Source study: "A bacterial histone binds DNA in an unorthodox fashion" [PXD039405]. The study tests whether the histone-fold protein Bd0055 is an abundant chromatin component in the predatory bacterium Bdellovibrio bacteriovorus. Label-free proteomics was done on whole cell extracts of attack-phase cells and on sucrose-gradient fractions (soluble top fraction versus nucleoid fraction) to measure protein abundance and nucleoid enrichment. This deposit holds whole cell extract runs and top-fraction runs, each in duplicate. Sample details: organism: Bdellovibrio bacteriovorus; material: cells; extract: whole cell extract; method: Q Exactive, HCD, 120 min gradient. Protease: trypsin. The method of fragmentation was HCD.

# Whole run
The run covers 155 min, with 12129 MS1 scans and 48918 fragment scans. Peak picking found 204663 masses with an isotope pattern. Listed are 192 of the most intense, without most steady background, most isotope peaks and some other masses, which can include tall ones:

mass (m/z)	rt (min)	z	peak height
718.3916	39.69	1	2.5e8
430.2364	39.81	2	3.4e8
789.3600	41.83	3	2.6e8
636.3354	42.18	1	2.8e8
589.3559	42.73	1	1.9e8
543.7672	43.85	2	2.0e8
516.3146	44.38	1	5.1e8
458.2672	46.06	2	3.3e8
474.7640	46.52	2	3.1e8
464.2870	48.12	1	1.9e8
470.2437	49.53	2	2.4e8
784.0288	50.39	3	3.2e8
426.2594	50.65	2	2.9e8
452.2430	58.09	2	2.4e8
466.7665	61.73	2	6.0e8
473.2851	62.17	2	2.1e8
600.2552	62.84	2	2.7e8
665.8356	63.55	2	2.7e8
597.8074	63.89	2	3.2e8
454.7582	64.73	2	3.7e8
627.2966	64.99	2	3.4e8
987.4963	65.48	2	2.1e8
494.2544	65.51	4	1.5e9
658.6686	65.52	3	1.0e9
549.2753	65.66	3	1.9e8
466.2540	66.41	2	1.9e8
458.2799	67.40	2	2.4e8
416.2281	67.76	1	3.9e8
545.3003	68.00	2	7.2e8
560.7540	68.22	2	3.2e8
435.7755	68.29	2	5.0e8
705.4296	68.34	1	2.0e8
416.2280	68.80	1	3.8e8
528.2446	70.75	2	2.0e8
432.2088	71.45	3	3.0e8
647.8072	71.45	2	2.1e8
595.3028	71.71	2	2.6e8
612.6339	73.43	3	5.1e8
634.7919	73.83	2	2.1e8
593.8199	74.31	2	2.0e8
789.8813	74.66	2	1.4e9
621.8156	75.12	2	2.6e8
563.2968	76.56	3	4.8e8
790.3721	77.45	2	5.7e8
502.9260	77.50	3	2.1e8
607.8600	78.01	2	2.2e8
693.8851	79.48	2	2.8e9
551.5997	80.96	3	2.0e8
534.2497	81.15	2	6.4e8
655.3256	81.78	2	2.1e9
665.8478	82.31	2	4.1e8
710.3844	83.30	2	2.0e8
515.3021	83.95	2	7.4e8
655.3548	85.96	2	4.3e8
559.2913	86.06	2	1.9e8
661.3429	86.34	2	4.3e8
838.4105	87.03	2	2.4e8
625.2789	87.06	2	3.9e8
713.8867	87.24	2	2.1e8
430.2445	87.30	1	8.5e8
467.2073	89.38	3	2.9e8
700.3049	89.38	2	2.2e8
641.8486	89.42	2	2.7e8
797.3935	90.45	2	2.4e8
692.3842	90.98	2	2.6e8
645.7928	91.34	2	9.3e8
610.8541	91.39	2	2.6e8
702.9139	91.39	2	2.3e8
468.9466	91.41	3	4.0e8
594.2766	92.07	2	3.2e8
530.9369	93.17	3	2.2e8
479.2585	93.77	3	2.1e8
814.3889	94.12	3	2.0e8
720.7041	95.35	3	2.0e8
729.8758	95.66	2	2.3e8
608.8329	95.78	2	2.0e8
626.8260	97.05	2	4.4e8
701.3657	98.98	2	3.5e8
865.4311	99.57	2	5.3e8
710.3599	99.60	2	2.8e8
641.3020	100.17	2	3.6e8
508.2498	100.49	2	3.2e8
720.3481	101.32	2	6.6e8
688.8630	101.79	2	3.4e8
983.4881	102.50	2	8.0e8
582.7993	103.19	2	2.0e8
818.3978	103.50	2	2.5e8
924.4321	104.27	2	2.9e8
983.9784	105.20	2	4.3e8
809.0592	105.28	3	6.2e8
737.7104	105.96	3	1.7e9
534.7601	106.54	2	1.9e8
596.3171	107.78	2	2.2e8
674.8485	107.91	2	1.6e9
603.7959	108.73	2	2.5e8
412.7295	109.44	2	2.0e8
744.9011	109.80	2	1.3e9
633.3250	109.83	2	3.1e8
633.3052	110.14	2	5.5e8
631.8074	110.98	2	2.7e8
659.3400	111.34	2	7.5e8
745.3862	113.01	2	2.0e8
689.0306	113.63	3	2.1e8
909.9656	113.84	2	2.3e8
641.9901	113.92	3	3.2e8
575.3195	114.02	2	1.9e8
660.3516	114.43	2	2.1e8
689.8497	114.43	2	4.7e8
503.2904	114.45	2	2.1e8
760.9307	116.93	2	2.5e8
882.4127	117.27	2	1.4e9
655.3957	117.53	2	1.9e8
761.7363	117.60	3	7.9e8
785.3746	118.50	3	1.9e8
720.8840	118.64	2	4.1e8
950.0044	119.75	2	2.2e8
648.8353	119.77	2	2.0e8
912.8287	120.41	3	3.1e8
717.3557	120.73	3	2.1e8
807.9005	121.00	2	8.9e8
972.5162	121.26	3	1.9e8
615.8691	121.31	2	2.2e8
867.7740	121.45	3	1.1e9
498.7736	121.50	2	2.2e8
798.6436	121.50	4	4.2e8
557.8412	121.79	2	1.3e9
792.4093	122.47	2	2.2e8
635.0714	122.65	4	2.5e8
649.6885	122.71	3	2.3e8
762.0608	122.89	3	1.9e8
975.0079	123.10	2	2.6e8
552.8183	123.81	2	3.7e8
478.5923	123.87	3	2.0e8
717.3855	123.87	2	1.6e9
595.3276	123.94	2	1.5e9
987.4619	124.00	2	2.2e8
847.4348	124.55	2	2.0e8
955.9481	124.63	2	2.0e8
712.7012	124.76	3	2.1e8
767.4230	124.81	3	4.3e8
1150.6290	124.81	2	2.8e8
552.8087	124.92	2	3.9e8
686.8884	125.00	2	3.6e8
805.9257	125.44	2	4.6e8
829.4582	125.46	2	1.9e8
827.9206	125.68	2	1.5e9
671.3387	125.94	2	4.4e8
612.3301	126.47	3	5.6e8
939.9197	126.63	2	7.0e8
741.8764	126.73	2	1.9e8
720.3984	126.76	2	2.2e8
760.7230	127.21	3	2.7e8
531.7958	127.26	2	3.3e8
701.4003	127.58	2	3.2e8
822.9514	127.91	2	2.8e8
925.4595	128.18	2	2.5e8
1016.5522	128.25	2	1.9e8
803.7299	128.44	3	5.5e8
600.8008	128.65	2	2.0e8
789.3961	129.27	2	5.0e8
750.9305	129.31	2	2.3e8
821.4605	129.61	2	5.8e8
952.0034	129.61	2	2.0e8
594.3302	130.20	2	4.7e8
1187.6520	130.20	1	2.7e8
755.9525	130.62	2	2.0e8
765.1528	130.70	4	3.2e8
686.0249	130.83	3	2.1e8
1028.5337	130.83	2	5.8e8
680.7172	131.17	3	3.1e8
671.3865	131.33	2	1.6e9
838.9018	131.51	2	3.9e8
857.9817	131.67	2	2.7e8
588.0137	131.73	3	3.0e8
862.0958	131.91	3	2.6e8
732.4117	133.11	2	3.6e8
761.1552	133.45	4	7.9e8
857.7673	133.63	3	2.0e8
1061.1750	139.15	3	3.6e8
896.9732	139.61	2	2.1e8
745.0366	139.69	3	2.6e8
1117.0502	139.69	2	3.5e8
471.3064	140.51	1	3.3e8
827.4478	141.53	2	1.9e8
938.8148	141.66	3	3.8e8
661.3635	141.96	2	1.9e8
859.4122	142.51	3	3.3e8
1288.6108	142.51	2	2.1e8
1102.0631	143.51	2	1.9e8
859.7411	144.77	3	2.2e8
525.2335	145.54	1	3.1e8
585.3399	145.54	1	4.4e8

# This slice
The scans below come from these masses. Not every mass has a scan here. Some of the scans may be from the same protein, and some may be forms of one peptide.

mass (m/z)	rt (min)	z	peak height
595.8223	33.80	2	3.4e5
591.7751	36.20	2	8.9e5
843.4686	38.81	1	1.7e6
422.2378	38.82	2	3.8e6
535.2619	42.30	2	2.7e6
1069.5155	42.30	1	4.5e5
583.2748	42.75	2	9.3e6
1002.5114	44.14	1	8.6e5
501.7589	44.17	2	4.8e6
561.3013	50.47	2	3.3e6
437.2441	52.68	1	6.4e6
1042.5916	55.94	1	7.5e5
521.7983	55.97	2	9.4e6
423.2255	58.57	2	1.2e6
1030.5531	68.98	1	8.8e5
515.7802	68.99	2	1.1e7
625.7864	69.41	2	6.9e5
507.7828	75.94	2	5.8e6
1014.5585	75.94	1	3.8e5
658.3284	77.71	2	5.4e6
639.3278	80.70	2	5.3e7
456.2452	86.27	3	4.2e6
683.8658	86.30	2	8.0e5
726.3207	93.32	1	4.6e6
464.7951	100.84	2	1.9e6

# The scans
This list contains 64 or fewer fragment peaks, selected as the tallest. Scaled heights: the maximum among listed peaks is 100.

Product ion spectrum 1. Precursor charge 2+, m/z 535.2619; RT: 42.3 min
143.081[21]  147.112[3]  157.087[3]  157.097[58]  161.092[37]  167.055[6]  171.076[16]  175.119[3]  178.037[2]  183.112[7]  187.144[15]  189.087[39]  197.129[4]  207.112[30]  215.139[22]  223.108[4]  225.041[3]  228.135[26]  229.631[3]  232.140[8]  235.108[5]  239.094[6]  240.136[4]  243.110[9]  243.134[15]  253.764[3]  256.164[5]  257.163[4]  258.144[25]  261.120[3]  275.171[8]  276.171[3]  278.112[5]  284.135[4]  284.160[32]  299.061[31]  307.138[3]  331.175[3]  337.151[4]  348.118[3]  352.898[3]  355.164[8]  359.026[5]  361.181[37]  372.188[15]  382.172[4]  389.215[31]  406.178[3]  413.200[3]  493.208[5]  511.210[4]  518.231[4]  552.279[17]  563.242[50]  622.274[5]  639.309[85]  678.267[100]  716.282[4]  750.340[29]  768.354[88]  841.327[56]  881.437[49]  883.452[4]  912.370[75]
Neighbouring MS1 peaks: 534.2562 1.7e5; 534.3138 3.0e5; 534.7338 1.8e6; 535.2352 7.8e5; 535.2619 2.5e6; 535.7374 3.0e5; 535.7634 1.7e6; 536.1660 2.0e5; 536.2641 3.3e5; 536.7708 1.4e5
Plausible peptides:
1) STIESYNQK (0.99)
Interpreted peaks:
  768.354 y6
  639.309 y5
  881.437 y7
  189.087 b2
  161.092 a2
  284.160 b3-H2O
  389.215 y3
  750.340 y6-H2O
  258.144 y2-NH3
  215.139 internal TI
  552.279 y4
  171.076 b2-H2O
  187.144 internal TI-CO
  372.188 y3-NH3
  243.134 internal IE
  243.110 internal NQ
  275.171 y2
  278.112 internal YN
  493.208 internal SYNQ
  257.163 y2-H2O
  197.129 internal TI-H2O
  413.200 b4-H2O
  147.112 y1
Likely interfering peptide: GVAYDSDEGR/2 at m/z 534.73, with b2 157.097, y1 175.119, b3 228.135, y2 232.140, y3 361.181, y5 563.242, y6 678.267, y7 841.327, y8 912.370

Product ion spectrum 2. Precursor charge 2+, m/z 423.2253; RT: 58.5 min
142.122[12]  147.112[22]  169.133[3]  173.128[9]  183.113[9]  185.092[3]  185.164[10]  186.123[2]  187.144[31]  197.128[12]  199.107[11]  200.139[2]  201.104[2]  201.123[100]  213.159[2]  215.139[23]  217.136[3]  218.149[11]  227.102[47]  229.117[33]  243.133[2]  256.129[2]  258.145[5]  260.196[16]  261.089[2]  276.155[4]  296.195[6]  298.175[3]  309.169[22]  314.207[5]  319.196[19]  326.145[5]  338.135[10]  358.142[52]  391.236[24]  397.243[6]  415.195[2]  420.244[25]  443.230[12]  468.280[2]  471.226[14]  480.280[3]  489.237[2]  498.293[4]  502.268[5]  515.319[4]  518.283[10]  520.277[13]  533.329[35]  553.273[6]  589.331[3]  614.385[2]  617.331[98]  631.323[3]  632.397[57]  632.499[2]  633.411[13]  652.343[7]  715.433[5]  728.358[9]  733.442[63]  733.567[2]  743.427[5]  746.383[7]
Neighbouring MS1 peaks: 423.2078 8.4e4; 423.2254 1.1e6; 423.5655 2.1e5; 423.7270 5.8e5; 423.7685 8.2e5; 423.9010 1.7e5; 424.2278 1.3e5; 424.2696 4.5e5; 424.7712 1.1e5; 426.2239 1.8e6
Plausible peptides:
1) VEPEMLK (0.99)
Interpreted peaks:
  201.123 a2
  617.331 y5
  358.142 internal PEM
  229.117 b2
  391.236 y3
  147.112 y1
  309.169 y5++
  260.196 y2
  471.226 internal PEML
  520.277 y4
  728.358 y6-H2O
  502.268 y4-H2O
  298.175 a3
Likely interfering peptide: ITVLTTAK/2 at m/z 423.77, with b2 215.139, y2 218.149, b3 314.207, y3 319.196, y4 420.244, y5 533.329, y6 632.397, y7 733.442

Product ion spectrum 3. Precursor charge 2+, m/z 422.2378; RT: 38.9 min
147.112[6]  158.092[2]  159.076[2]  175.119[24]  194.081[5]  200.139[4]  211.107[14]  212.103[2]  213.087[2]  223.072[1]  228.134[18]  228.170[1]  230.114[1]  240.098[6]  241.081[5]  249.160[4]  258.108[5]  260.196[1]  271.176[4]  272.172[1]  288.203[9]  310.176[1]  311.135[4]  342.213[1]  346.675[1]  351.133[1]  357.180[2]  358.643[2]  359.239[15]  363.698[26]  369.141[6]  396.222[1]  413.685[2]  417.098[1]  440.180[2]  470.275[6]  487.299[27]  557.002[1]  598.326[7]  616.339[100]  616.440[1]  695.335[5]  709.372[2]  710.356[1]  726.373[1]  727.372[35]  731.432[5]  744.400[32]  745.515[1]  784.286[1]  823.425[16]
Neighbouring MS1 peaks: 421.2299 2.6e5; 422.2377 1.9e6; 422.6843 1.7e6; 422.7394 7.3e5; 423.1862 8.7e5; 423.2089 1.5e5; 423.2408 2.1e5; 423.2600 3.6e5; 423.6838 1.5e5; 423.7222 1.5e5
Plausible peptides:
1) VQEQALR (0.99)
Interpreted peaks:
  616.339 y5
  727.372 y6-NH3
  744.400 y6
  487.299 y4
  363.698 y6-H2O++
  175.119 y1
  228.134 b2
  359.239 y3
  211.107 b2-NH3
  288.203 y2
  598.326 y5-H2O
  240.098 internal QE-H2O
  470.275 y4-NH3
  258.108 internal QE
  271.176 y2-NH3
  200.139 a2
  158.092 y1-NH3
  357.180 b3
  342.213 y3-NH3
  230.114 internal QE-CO

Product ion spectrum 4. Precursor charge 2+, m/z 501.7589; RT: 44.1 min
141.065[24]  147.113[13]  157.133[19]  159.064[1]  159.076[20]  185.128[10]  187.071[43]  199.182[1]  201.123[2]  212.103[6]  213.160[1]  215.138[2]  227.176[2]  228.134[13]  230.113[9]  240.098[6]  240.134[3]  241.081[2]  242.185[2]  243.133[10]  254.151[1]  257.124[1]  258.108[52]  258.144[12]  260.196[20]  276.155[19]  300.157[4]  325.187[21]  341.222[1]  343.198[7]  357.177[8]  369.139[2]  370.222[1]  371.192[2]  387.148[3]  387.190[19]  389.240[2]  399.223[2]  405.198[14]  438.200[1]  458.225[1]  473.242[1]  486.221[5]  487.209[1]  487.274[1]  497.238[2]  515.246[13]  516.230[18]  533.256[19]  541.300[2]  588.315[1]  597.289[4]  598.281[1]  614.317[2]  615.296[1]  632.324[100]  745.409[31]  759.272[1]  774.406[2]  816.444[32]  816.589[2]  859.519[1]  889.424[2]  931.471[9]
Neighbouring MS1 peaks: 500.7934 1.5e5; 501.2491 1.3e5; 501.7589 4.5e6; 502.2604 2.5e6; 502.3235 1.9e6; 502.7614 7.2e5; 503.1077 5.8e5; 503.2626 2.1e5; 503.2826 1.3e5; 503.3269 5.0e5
Plausible peptides:
1) ADAIVQEEK (0.99)
Interpreted peaks:
  632.324 y5
  258.108 b3
  187.071 b2
  816.444 y7
  745.409 y6
  159.076 a2
  157.133 internal AI-CO
  533.256 y4
  276.155 y2
  387.190 y3-H2O
  516.230 y4-NH3
  405.198 y3
  515.246 y4-H2O
  147.113 y1
  228.134 internal VQ
  258.144 y2-H2O
  185.128 internal AI
  931.471 y8
  230.113 a3
  357.177 internal VQE
  343.198 a4
  240.098 b3-H2O
  486.221 internal VQEE
  300.157 internal DAI
  387.148 internal QEE
  371.192 b4
  399.223 internal DAIV
  614.317 y5-H2O
  369.139 internal QEE-H2O
  213.160 internal IV
  615.296 y5-NH3

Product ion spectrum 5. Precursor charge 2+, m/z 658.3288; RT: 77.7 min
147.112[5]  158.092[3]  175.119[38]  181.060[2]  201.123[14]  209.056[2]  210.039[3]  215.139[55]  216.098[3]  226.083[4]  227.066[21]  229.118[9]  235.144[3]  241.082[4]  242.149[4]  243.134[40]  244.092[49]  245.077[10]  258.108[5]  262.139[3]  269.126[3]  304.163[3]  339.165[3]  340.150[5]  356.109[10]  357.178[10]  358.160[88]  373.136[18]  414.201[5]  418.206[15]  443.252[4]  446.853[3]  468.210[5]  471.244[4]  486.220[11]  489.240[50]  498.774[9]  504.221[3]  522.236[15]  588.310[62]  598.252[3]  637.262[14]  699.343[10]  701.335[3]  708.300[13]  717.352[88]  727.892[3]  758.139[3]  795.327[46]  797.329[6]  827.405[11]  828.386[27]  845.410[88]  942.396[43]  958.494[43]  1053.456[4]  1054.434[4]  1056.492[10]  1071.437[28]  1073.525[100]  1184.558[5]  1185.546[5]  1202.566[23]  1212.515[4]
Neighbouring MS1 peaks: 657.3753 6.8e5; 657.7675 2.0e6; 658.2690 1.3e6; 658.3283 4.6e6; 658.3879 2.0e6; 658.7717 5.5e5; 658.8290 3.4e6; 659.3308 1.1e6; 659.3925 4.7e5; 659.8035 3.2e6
Plausible peptides:
1) IEDLQEVANER (0.99)
Interpreted peaks:
  1073.525 y9
  358.160 b3
  717.352 y6
  845.410 y7
  588.310 y5
  215.139 a2
  489.240 y4
  244.092 internal NE
  958.494 y8
  243.134 b2
  175.119 y1
  828.386 y7-NH3
  1202.566 y10
  227.066 internal ED-H2O
  418.206 y3
  201.123 internal DL-CO
  486.220 internal EDLQ
  245.077 internal ED
  357.178 internal DLQ
  699.343 y6-H2O
  1056.492 y9-NH3
  229.118 internal DL
  414.201 y7-H2O++
  1184.558 y10-H2O
  258.108 internal QE
  1185.546 y10-NH3
  340.150 b3-H2O
  226.083 internal NE-H2O
  443.252 a4
  471.244 b4
  242.149 internal LQ
  304.163 y2
  158.092 y1-NH3
  216.098 internal NE-CO

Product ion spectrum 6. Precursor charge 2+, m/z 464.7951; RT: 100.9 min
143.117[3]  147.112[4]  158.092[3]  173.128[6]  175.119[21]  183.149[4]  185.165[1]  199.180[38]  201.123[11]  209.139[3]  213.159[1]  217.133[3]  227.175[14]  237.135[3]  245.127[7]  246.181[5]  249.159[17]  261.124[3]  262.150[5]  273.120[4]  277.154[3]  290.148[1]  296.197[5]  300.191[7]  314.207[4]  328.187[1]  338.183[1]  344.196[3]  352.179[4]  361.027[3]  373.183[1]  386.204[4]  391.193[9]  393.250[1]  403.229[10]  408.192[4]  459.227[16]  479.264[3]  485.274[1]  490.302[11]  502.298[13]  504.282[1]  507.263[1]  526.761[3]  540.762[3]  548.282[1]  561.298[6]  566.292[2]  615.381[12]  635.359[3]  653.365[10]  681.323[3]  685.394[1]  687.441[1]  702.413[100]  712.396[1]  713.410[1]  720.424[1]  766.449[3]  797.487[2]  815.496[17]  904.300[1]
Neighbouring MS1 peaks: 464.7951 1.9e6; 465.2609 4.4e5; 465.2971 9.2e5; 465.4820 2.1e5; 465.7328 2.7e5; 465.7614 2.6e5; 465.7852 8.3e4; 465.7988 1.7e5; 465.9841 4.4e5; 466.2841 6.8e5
Plausible peptides:
1) ILSLVIDR (0.99)
Interpreted peaks:
  702.413 y6
  199.180 a2
  175.119 y1
  815.496 y7
  227.175 b2
  502.298 y4
  615.381 y5
  201.123 internal LS
  403.229 y3
  300.191 internal SLV
  173.128 internal LS-CO
  296.197 b3-H2O
  314.207 b3
  273.120 y2-NH3
  386.204 y3-NH3
  158.092 y1-NH3
  797.487 y7-H2O
  185.165 internal LV-CO
  213.159 internal LV
  290.148 y2
  485.274 y4-NH3
  328.187 internal VID

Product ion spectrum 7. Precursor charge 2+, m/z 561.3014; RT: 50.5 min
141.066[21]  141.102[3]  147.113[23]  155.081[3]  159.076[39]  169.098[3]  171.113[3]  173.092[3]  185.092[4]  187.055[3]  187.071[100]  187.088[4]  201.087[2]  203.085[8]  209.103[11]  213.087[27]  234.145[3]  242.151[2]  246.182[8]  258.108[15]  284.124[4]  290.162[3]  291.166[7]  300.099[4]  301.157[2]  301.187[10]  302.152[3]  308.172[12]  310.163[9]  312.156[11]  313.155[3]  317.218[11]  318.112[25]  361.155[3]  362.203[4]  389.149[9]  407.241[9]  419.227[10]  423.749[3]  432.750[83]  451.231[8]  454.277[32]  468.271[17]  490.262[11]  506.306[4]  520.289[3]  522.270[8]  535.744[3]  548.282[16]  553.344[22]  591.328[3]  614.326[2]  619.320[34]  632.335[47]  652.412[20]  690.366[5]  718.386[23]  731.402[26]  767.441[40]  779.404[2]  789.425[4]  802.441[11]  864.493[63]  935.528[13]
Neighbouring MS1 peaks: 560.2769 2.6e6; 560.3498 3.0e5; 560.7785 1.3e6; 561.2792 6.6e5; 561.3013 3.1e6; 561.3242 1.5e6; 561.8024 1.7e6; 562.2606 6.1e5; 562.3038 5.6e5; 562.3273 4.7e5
Plausible peptides:
1) GEAPDVVHAVK (0.99)
Interpreted peaks:
  187.071 b2
  432.750 y8++
  864.493 y8
  767.441 y7
  159.076 a2
  619.320 internal PDVVHA
  454.277 y4
  213.087 internal PD
  147.113 y1
  553.344 y5
  652.412 y6
  468.271 y9++
  548.282 internal PDVVH
  258.108 b3
  935.528 y9
  308.172 internal VHA
  317.218 y3
  312.156 internal PDV
  209.103 internal HA
  407.241 internal VVHA
  451.231 internal DVVH
  246.182 y2
  284.124 internal APD
  185.092 internal PD-CO
  423.749 y8-H2O++
  169.098 internal AP
  171.113 internal AV
  141.102 internal AP-CO
  173.092 internal EA-CO
  201.087 internal EA
Likely interfering peptide: ADMAVAAAGAGSK/2 at m/z 560.28, with y2 234.145, y3 291.166, b3 318.112, y4 362.203, b4 389.149, y5 419.227, y6 490.262, y8 632.335, y9 731.402, y10 802.441

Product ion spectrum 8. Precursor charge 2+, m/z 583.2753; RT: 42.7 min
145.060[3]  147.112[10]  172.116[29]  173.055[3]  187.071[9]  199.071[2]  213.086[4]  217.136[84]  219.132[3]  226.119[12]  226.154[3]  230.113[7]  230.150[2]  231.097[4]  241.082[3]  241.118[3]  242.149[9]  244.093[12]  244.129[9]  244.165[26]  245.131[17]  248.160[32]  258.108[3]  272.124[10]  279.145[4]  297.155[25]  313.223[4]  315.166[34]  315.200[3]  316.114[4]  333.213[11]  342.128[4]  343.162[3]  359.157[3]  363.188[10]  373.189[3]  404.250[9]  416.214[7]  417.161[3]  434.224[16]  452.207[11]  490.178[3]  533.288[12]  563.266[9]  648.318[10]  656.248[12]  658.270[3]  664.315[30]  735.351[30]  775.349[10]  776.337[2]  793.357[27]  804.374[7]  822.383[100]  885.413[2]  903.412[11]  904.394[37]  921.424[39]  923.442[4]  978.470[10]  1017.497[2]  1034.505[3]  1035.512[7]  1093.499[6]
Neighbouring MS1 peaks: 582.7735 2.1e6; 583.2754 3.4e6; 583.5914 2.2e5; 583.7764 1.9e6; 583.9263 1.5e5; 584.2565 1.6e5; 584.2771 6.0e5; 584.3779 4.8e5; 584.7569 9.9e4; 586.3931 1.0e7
Plausible peptides:
1) MIQETEADTK (0.99)
Interpreted peaks:
  217.136 a2
  921.424 y8
  904.394 y8-NH3
  248.160 y2
  664.315 y6
  793.357 y7
  245.131 b2
  434.224 y4
  903.412 y8-H2O
  452.207 y8-H2O++
  775.349 y7-H2O
  147.112 y1
  363.188 y3
  187.071 internal AD
  242.149 internal IQ
  563.266 y5
  230.113 internal QE-CO
  416.214 y4-H2O
  231.097 internal ET
  316.114 internal EAD
  213.086 internal ET-H2O
  1034.505 y9
  373.189 b3
  359.157 internal QET
  258.108 internal QE
  417.161 internal TEAD
  776.337 y7-NH3
  230.150 y2-H2O

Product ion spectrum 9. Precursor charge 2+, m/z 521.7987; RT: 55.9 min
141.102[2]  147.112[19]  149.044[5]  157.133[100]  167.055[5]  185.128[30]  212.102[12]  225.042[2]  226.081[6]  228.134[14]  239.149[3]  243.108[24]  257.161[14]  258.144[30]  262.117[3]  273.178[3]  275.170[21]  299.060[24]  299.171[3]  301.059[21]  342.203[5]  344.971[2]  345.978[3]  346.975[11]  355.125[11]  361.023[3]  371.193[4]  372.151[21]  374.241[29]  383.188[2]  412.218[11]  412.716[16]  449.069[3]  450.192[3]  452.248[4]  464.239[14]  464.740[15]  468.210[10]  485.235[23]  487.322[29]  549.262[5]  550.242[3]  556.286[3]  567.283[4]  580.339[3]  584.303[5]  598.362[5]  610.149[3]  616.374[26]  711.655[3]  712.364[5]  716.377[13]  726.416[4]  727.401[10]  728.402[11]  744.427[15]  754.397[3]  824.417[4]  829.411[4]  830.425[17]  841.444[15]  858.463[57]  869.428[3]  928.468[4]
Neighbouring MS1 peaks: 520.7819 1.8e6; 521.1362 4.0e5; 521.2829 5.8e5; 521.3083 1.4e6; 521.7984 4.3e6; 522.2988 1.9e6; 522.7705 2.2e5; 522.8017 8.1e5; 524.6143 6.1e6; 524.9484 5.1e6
Plausible peptides:
1) ALNQELVQK (0.99)
Interpreted peaks:
  157.133 a2
  858.463 y7
  185.128 b2
  258.144 y2-NH3
  374.241 y3
  487.322 y4
  616.374 y5
  243.108 internal NQ
  485.235 internal LNQE
  372.151 internal NQE
  275.170 y2
  147.112 y1
  744.427 y6
  841.444 y7-NH3
  257.161 y2-H2O
  228.134 internal LN
  727.401 y6-NH3
  598.362 y5-H2O
  342.203 internal ELV
  726.416 y6-H2O
  371.193 internal QEL
  299.171 b3

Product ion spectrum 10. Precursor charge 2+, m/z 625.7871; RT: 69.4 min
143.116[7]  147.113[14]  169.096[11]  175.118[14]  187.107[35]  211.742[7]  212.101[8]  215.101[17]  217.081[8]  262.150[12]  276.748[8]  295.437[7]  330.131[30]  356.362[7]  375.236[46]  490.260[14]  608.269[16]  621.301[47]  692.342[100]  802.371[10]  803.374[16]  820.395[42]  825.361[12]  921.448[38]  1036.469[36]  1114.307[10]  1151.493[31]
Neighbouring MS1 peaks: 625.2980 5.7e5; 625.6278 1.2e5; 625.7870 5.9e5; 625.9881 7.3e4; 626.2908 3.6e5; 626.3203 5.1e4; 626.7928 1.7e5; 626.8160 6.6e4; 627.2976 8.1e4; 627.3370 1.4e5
Plausible peptides:
1) VDDTQAMDLSR (0.99)
Interpreted peaks:
  692.342 y6
  621.301 y5
  375.236 y3
  820.395 y7
  921.448 y8
  1036.469 y9
  187.107 a2
  1151.493 y10
  330.131 b3
  215.101 b2
  803.374 y7-NH3
  175.118 y1
  490.260 y4
  262.150 y2
  217.081 internal DT

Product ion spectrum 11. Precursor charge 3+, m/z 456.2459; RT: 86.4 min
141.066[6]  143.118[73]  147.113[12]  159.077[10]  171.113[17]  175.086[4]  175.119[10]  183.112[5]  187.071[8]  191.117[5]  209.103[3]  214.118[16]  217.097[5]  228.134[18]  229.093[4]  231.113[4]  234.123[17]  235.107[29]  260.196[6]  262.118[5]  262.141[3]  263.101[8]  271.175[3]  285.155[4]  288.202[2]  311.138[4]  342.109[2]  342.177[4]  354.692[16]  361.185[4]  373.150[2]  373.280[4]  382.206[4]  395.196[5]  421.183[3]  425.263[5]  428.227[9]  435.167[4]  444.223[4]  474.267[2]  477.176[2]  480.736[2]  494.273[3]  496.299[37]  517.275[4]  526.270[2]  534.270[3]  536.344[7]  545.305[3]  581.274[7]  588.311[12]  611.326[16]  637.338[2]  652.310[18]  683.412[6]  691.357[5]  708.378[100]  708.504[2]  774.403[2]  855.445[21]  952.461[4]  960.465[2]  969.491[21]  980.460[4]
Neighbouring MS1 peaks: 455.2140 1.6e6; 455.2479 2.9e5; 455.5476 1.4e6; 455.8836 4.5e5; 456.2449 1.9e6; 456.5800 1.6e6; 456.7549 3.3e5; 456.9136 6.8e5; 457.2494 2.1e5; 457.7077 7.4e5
Plausible peptides:
1) GIGAVNFPDAHIR (0.99)
Interpreted peaks:
  708.378 y6
  143.118 a2
  496.299 y4
  855.445 y7
  969.491 y8
  228.134 b3
  234.123 internal NF-CO
  171.113 b2
  354.692 y6++
  214.118 internal VN
  611.326 y5
  159.077 internal DA-CO
  175.119 y1
  428.227 y7++
  187.071 internal DA
  262.118 internal NF
  425.263 y3
  691.357 y6-NH3
  952.461 y8-NH3
  285.155 internal AVN
  361.185 internal VNF
  342.177 internal GAVN
  421.183 internal PDAH
  209.103 internal AH
  494.273 b6-H2O
  271.175 y2-NH3
  534.270 internal PDAHI
  288.202 y2
  526.270 y9-NH3++

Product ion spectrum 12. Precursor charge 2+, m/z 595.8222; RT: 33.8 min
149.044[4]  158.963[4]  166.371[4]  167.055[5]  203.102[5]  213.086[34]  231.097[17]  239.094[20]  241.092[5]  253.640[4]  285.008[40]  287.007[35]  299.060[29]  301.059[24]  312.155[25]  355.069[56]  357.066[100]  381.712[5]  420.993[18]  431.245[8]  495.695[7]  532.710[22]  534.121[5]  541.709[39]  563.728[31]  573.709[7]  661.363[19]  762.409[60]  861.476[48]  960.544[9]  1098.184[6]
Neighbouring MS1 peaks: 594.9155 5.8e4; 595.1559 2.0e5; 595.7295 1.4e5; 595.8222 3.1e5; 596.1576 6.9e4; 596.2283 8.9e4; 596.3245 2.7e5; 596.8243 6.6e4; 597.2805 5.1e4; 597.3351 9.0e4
Plausible peptides:
1) ETVVTEQTRK (0.90)
Interpreted peaks:
  762.409 y6
  861.476 y7
  213.086 b2-H2O
  312.155 b3-H2O
  661.363 y5
  231.097 b2
  960.544 y8
  431.245 y7++
  381.712 y6++
  203.102 a2

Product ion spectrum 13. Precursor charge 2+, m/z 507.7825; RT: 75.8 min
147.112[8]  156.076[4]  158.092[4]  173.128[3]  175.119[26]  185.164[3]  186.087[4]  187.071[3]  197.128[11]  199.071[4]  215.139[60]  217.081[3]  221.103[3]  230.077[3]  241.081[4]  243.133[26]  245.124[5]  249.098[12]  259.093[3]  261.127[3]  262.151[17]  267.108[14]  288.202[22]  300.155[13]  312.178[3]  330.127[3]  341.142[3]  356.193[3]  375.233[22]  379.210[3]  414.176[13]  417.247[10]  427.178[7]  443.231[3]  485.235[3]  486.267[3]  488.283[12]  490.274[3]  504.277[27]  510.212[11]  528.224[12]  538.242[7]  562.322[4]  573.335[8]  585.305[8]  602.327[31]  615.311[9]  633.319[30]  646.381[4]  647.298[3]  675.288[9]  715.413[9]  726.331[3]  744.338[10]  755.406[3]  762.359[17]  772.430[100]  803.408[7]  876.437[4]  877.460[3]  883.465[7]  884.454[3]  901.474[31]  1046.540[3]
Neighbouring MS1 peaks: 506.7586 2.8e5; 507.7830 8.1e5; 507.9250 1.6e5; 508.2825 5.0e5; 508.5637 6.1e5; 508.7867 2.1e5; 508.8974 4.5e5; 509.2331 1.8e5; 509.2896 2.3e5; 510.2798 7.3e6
Plausible peptides:
1) LEGLNAEIR (0.99)
Interpreted peaks:
  772.430 y7
  215.139 a2
  901.474 y8
  602.327 y5
  243.133 b2
  175.119 y1
  288.202 y2
  300.155 b3
  488.283 y4
  417.247 y3
  715.413 y6
  585.305 y5-NH3
  883.465 y8-H2O
  186.087 internal NA
  158.092 y1-NH3
  187.071 internal EG
  755.406 y7-NH3
  884.454 y8-NH3
  356.193 internal GLNA

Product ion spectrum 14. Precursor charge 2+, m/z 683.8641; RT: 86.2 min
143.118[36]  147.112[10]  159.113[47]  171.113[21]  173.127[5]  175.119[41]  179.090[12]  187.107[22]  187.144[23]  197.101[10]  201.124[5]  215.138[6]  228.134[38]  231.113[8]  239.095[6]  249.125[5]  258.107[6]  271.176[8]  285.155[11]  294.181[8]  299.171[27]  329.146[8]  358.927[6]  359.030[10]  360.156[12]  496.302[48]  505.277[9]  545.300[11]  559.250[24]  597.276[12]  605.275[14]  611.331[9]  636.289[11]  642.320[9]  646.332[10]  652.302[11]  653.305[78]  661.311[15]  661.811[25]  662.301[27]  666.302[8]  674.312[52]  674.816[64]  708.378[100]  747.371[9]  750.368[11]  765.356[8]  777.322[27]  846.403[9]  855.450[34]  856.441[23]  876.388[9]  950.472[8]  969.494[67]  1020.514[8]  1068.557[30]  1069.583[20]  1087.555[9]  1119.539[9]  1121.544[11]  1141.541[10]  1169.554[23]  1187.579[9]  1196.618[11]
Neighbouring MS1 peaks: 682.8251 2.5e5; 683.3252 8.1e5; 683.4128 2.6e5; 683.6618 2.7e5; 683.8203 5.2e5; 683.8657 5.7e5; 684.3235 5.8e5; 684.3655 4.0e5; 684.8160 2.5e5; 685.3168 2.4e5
The same neutral mass as scan 11, at another charge and at about the same time. Recurring here: scan 11's b2, b3, y1, y4, y5, y6, y7 and y8.
Plausible peptides:
1) GIGAVNFPDAHIR (0.99)
Interpreted peaks:
  708.378 y6
  969.494 y8
  496.302 y4
  175.119 y1
  228.134 b3
  143.118 a2
  855.450 y7
  1068.557 y9
  299.171 b4
  171.113 b2
  360.156 internal FPD
  1196.618 y11
  285.155 internal AVN
  642.320 b7-NH3
  611.331 y5
  271.176 y2-NH3

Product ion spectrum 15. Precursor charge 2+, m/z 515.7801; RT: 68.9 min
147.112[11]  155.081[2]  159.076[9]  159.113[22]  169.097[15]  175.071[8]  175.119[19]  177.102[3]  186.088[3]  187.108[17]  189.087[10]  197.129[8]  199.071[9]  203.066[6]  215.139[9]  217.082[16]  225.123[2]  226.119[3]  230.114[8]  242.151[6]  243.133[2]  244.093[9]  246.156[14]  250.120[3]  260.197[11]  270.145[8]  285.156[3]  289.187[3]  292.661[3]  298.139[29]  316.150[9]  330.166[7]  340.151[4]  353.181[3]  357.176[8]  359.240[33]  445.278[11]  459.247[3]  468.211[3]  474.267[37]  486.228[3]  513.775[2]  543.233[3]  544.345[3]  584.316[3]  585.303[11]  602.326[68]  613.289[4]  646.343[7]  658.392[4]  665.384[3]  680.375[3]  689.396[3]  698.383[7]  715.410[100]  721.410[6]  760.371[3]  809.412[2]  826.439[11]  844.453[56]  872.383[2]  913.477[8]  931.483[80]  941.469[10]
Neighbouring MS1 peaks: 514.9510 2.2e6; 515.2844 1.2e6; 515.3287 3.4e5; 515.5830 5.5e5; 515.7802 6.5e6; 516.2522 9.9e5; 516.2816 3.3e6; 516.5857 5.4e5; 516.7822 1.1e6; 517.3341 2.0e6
Plausible peptides:
1) VSELQDIAR (0.99)
Interpreted peaks:
  715.410 y6
  931.483 y8
  602.326 y5
  844.453 y7
  474.267 y4
  359.240 y3
  298.139 b3-H2O
  159.113 a2
  175.119 y1
  187.108 b2
  217.082 internal SE
  169.097 b2-H2O
  246.156 y2
  585.303 y5-NH3
  826.439 y7-H2O
  189.087 internal SE-CO
  244.093 internal QD
  199.071 internal SE-H2O
  316.150 b3
  215.139 internal EL-CO
  913.477 y8-H2O
  357.176 internal LQD
  330.166 internal SEL
  698.383 y6-NH3
  242.151 internal LQ
  584.316 y5-H2O
  292.661 y5-H2O++
  225.123 internal EL-H2O
  243.133 internal EL

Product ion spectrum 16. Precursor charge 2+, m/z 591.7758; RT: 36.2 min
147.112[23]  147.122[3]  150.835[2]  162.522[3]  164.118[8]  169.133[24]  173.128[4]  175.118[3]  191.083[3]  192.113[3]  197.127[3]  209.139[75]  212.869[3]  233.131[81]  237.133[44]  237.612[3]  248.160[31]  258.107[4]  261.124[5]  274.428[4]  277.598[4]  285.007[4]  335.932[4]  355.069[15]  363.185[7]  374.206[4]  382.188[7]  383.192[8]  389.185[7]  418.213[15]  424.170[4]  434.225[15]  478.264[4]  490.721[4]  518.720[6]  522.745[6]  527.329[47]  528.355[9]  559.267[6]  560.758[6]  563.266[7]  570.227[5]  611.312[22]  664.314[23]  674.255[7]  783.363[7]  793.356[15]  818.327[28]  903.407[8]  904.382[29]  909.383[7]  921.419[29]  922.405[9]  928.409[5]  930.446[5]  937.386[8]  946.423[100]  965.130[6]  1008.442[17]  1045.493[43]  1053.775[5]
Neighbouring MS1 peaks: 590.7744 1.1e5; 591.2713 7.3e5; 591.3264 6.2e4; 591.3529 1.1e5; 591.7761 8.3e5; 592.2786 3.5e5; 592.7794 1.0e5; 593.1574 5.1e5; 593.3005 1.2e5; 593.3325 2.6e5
Plausible peptides:
1) M(ox)IQETEADTK via the M+1 peak (0.99)
Interpreted peaks:
  233.131 a2
  248.160 y2
  904.382 y8-NH3
  921.419 y8
  147.112 y1
  664.314 y6
  793.356 y7
  434.225 y4
  903.407 y8-H2O
  389.185 b3
  563.266 y5
  363.185 y3
  261.124 b2
  197.127 b2-CH4SO

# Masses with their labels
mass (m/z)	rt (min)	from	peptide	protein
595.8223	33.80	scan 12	ETVVTEQTRK	rny2
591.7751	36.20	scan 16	M(ox)IQETEADTK via the M+1 peak	rny2
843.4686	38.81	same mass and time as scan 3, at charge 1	VQEQALR	rny2
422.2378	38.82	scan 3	VQEQALR	rny2
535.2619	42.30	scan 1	STIESYNQK	rny2
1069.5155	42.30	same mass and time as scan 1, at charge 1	STIESYNQK	rny2
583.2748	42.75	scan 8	MIQETEADTK	rny2
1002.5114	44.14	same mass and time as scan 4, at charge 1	ADAIVQEEK	rny2
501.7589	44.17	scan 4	ADAIVQEEK	rny2
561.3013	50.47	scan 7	GEAPDVVHAVK	rny2
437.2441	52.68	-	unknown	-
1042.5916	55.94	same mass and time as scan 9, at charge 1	ALNQELVQK	rny2
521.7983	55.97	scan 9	ALNQELVQK	rny2
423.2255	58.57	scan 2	VEPEMLK	rny2
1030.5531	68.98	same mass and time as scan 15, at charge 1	VSELQDIAR	rny2
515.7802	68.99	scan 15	VSELQDIAR	rny2
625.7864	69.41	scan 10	VDDTQAMDLSR	rny2
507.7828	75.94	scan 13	LEGLNAEIR	rny2
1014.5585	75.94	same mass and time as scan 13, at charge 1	LEGLNAEIR	rny2
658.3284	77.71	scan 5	IEDLQEVANER	rny2
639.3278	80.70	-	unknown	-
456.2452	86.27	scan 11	GIGAVNFPDAHIR	rny2
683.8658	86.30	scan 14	GIGAVNFPDAHIR	rny2
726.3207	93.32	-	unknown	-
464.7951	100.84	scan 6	ILSLVIDR	rny2

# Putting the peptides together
- Scans 1, 2, 3, 4, 5, 6, 7, 8, 9, 10, 11, 12, 13, 14, 15 and 16: 14 peptides of Ribonuclease Y 2 (rny2, Q6ML54). These scans cover residues 71-77, 82-92, 96-104, 116-122, 137-145, 176-185, 195-202, 212-224, 315-323, 397-407, 439-456, 482-492 and 515-524 of its 527 residues.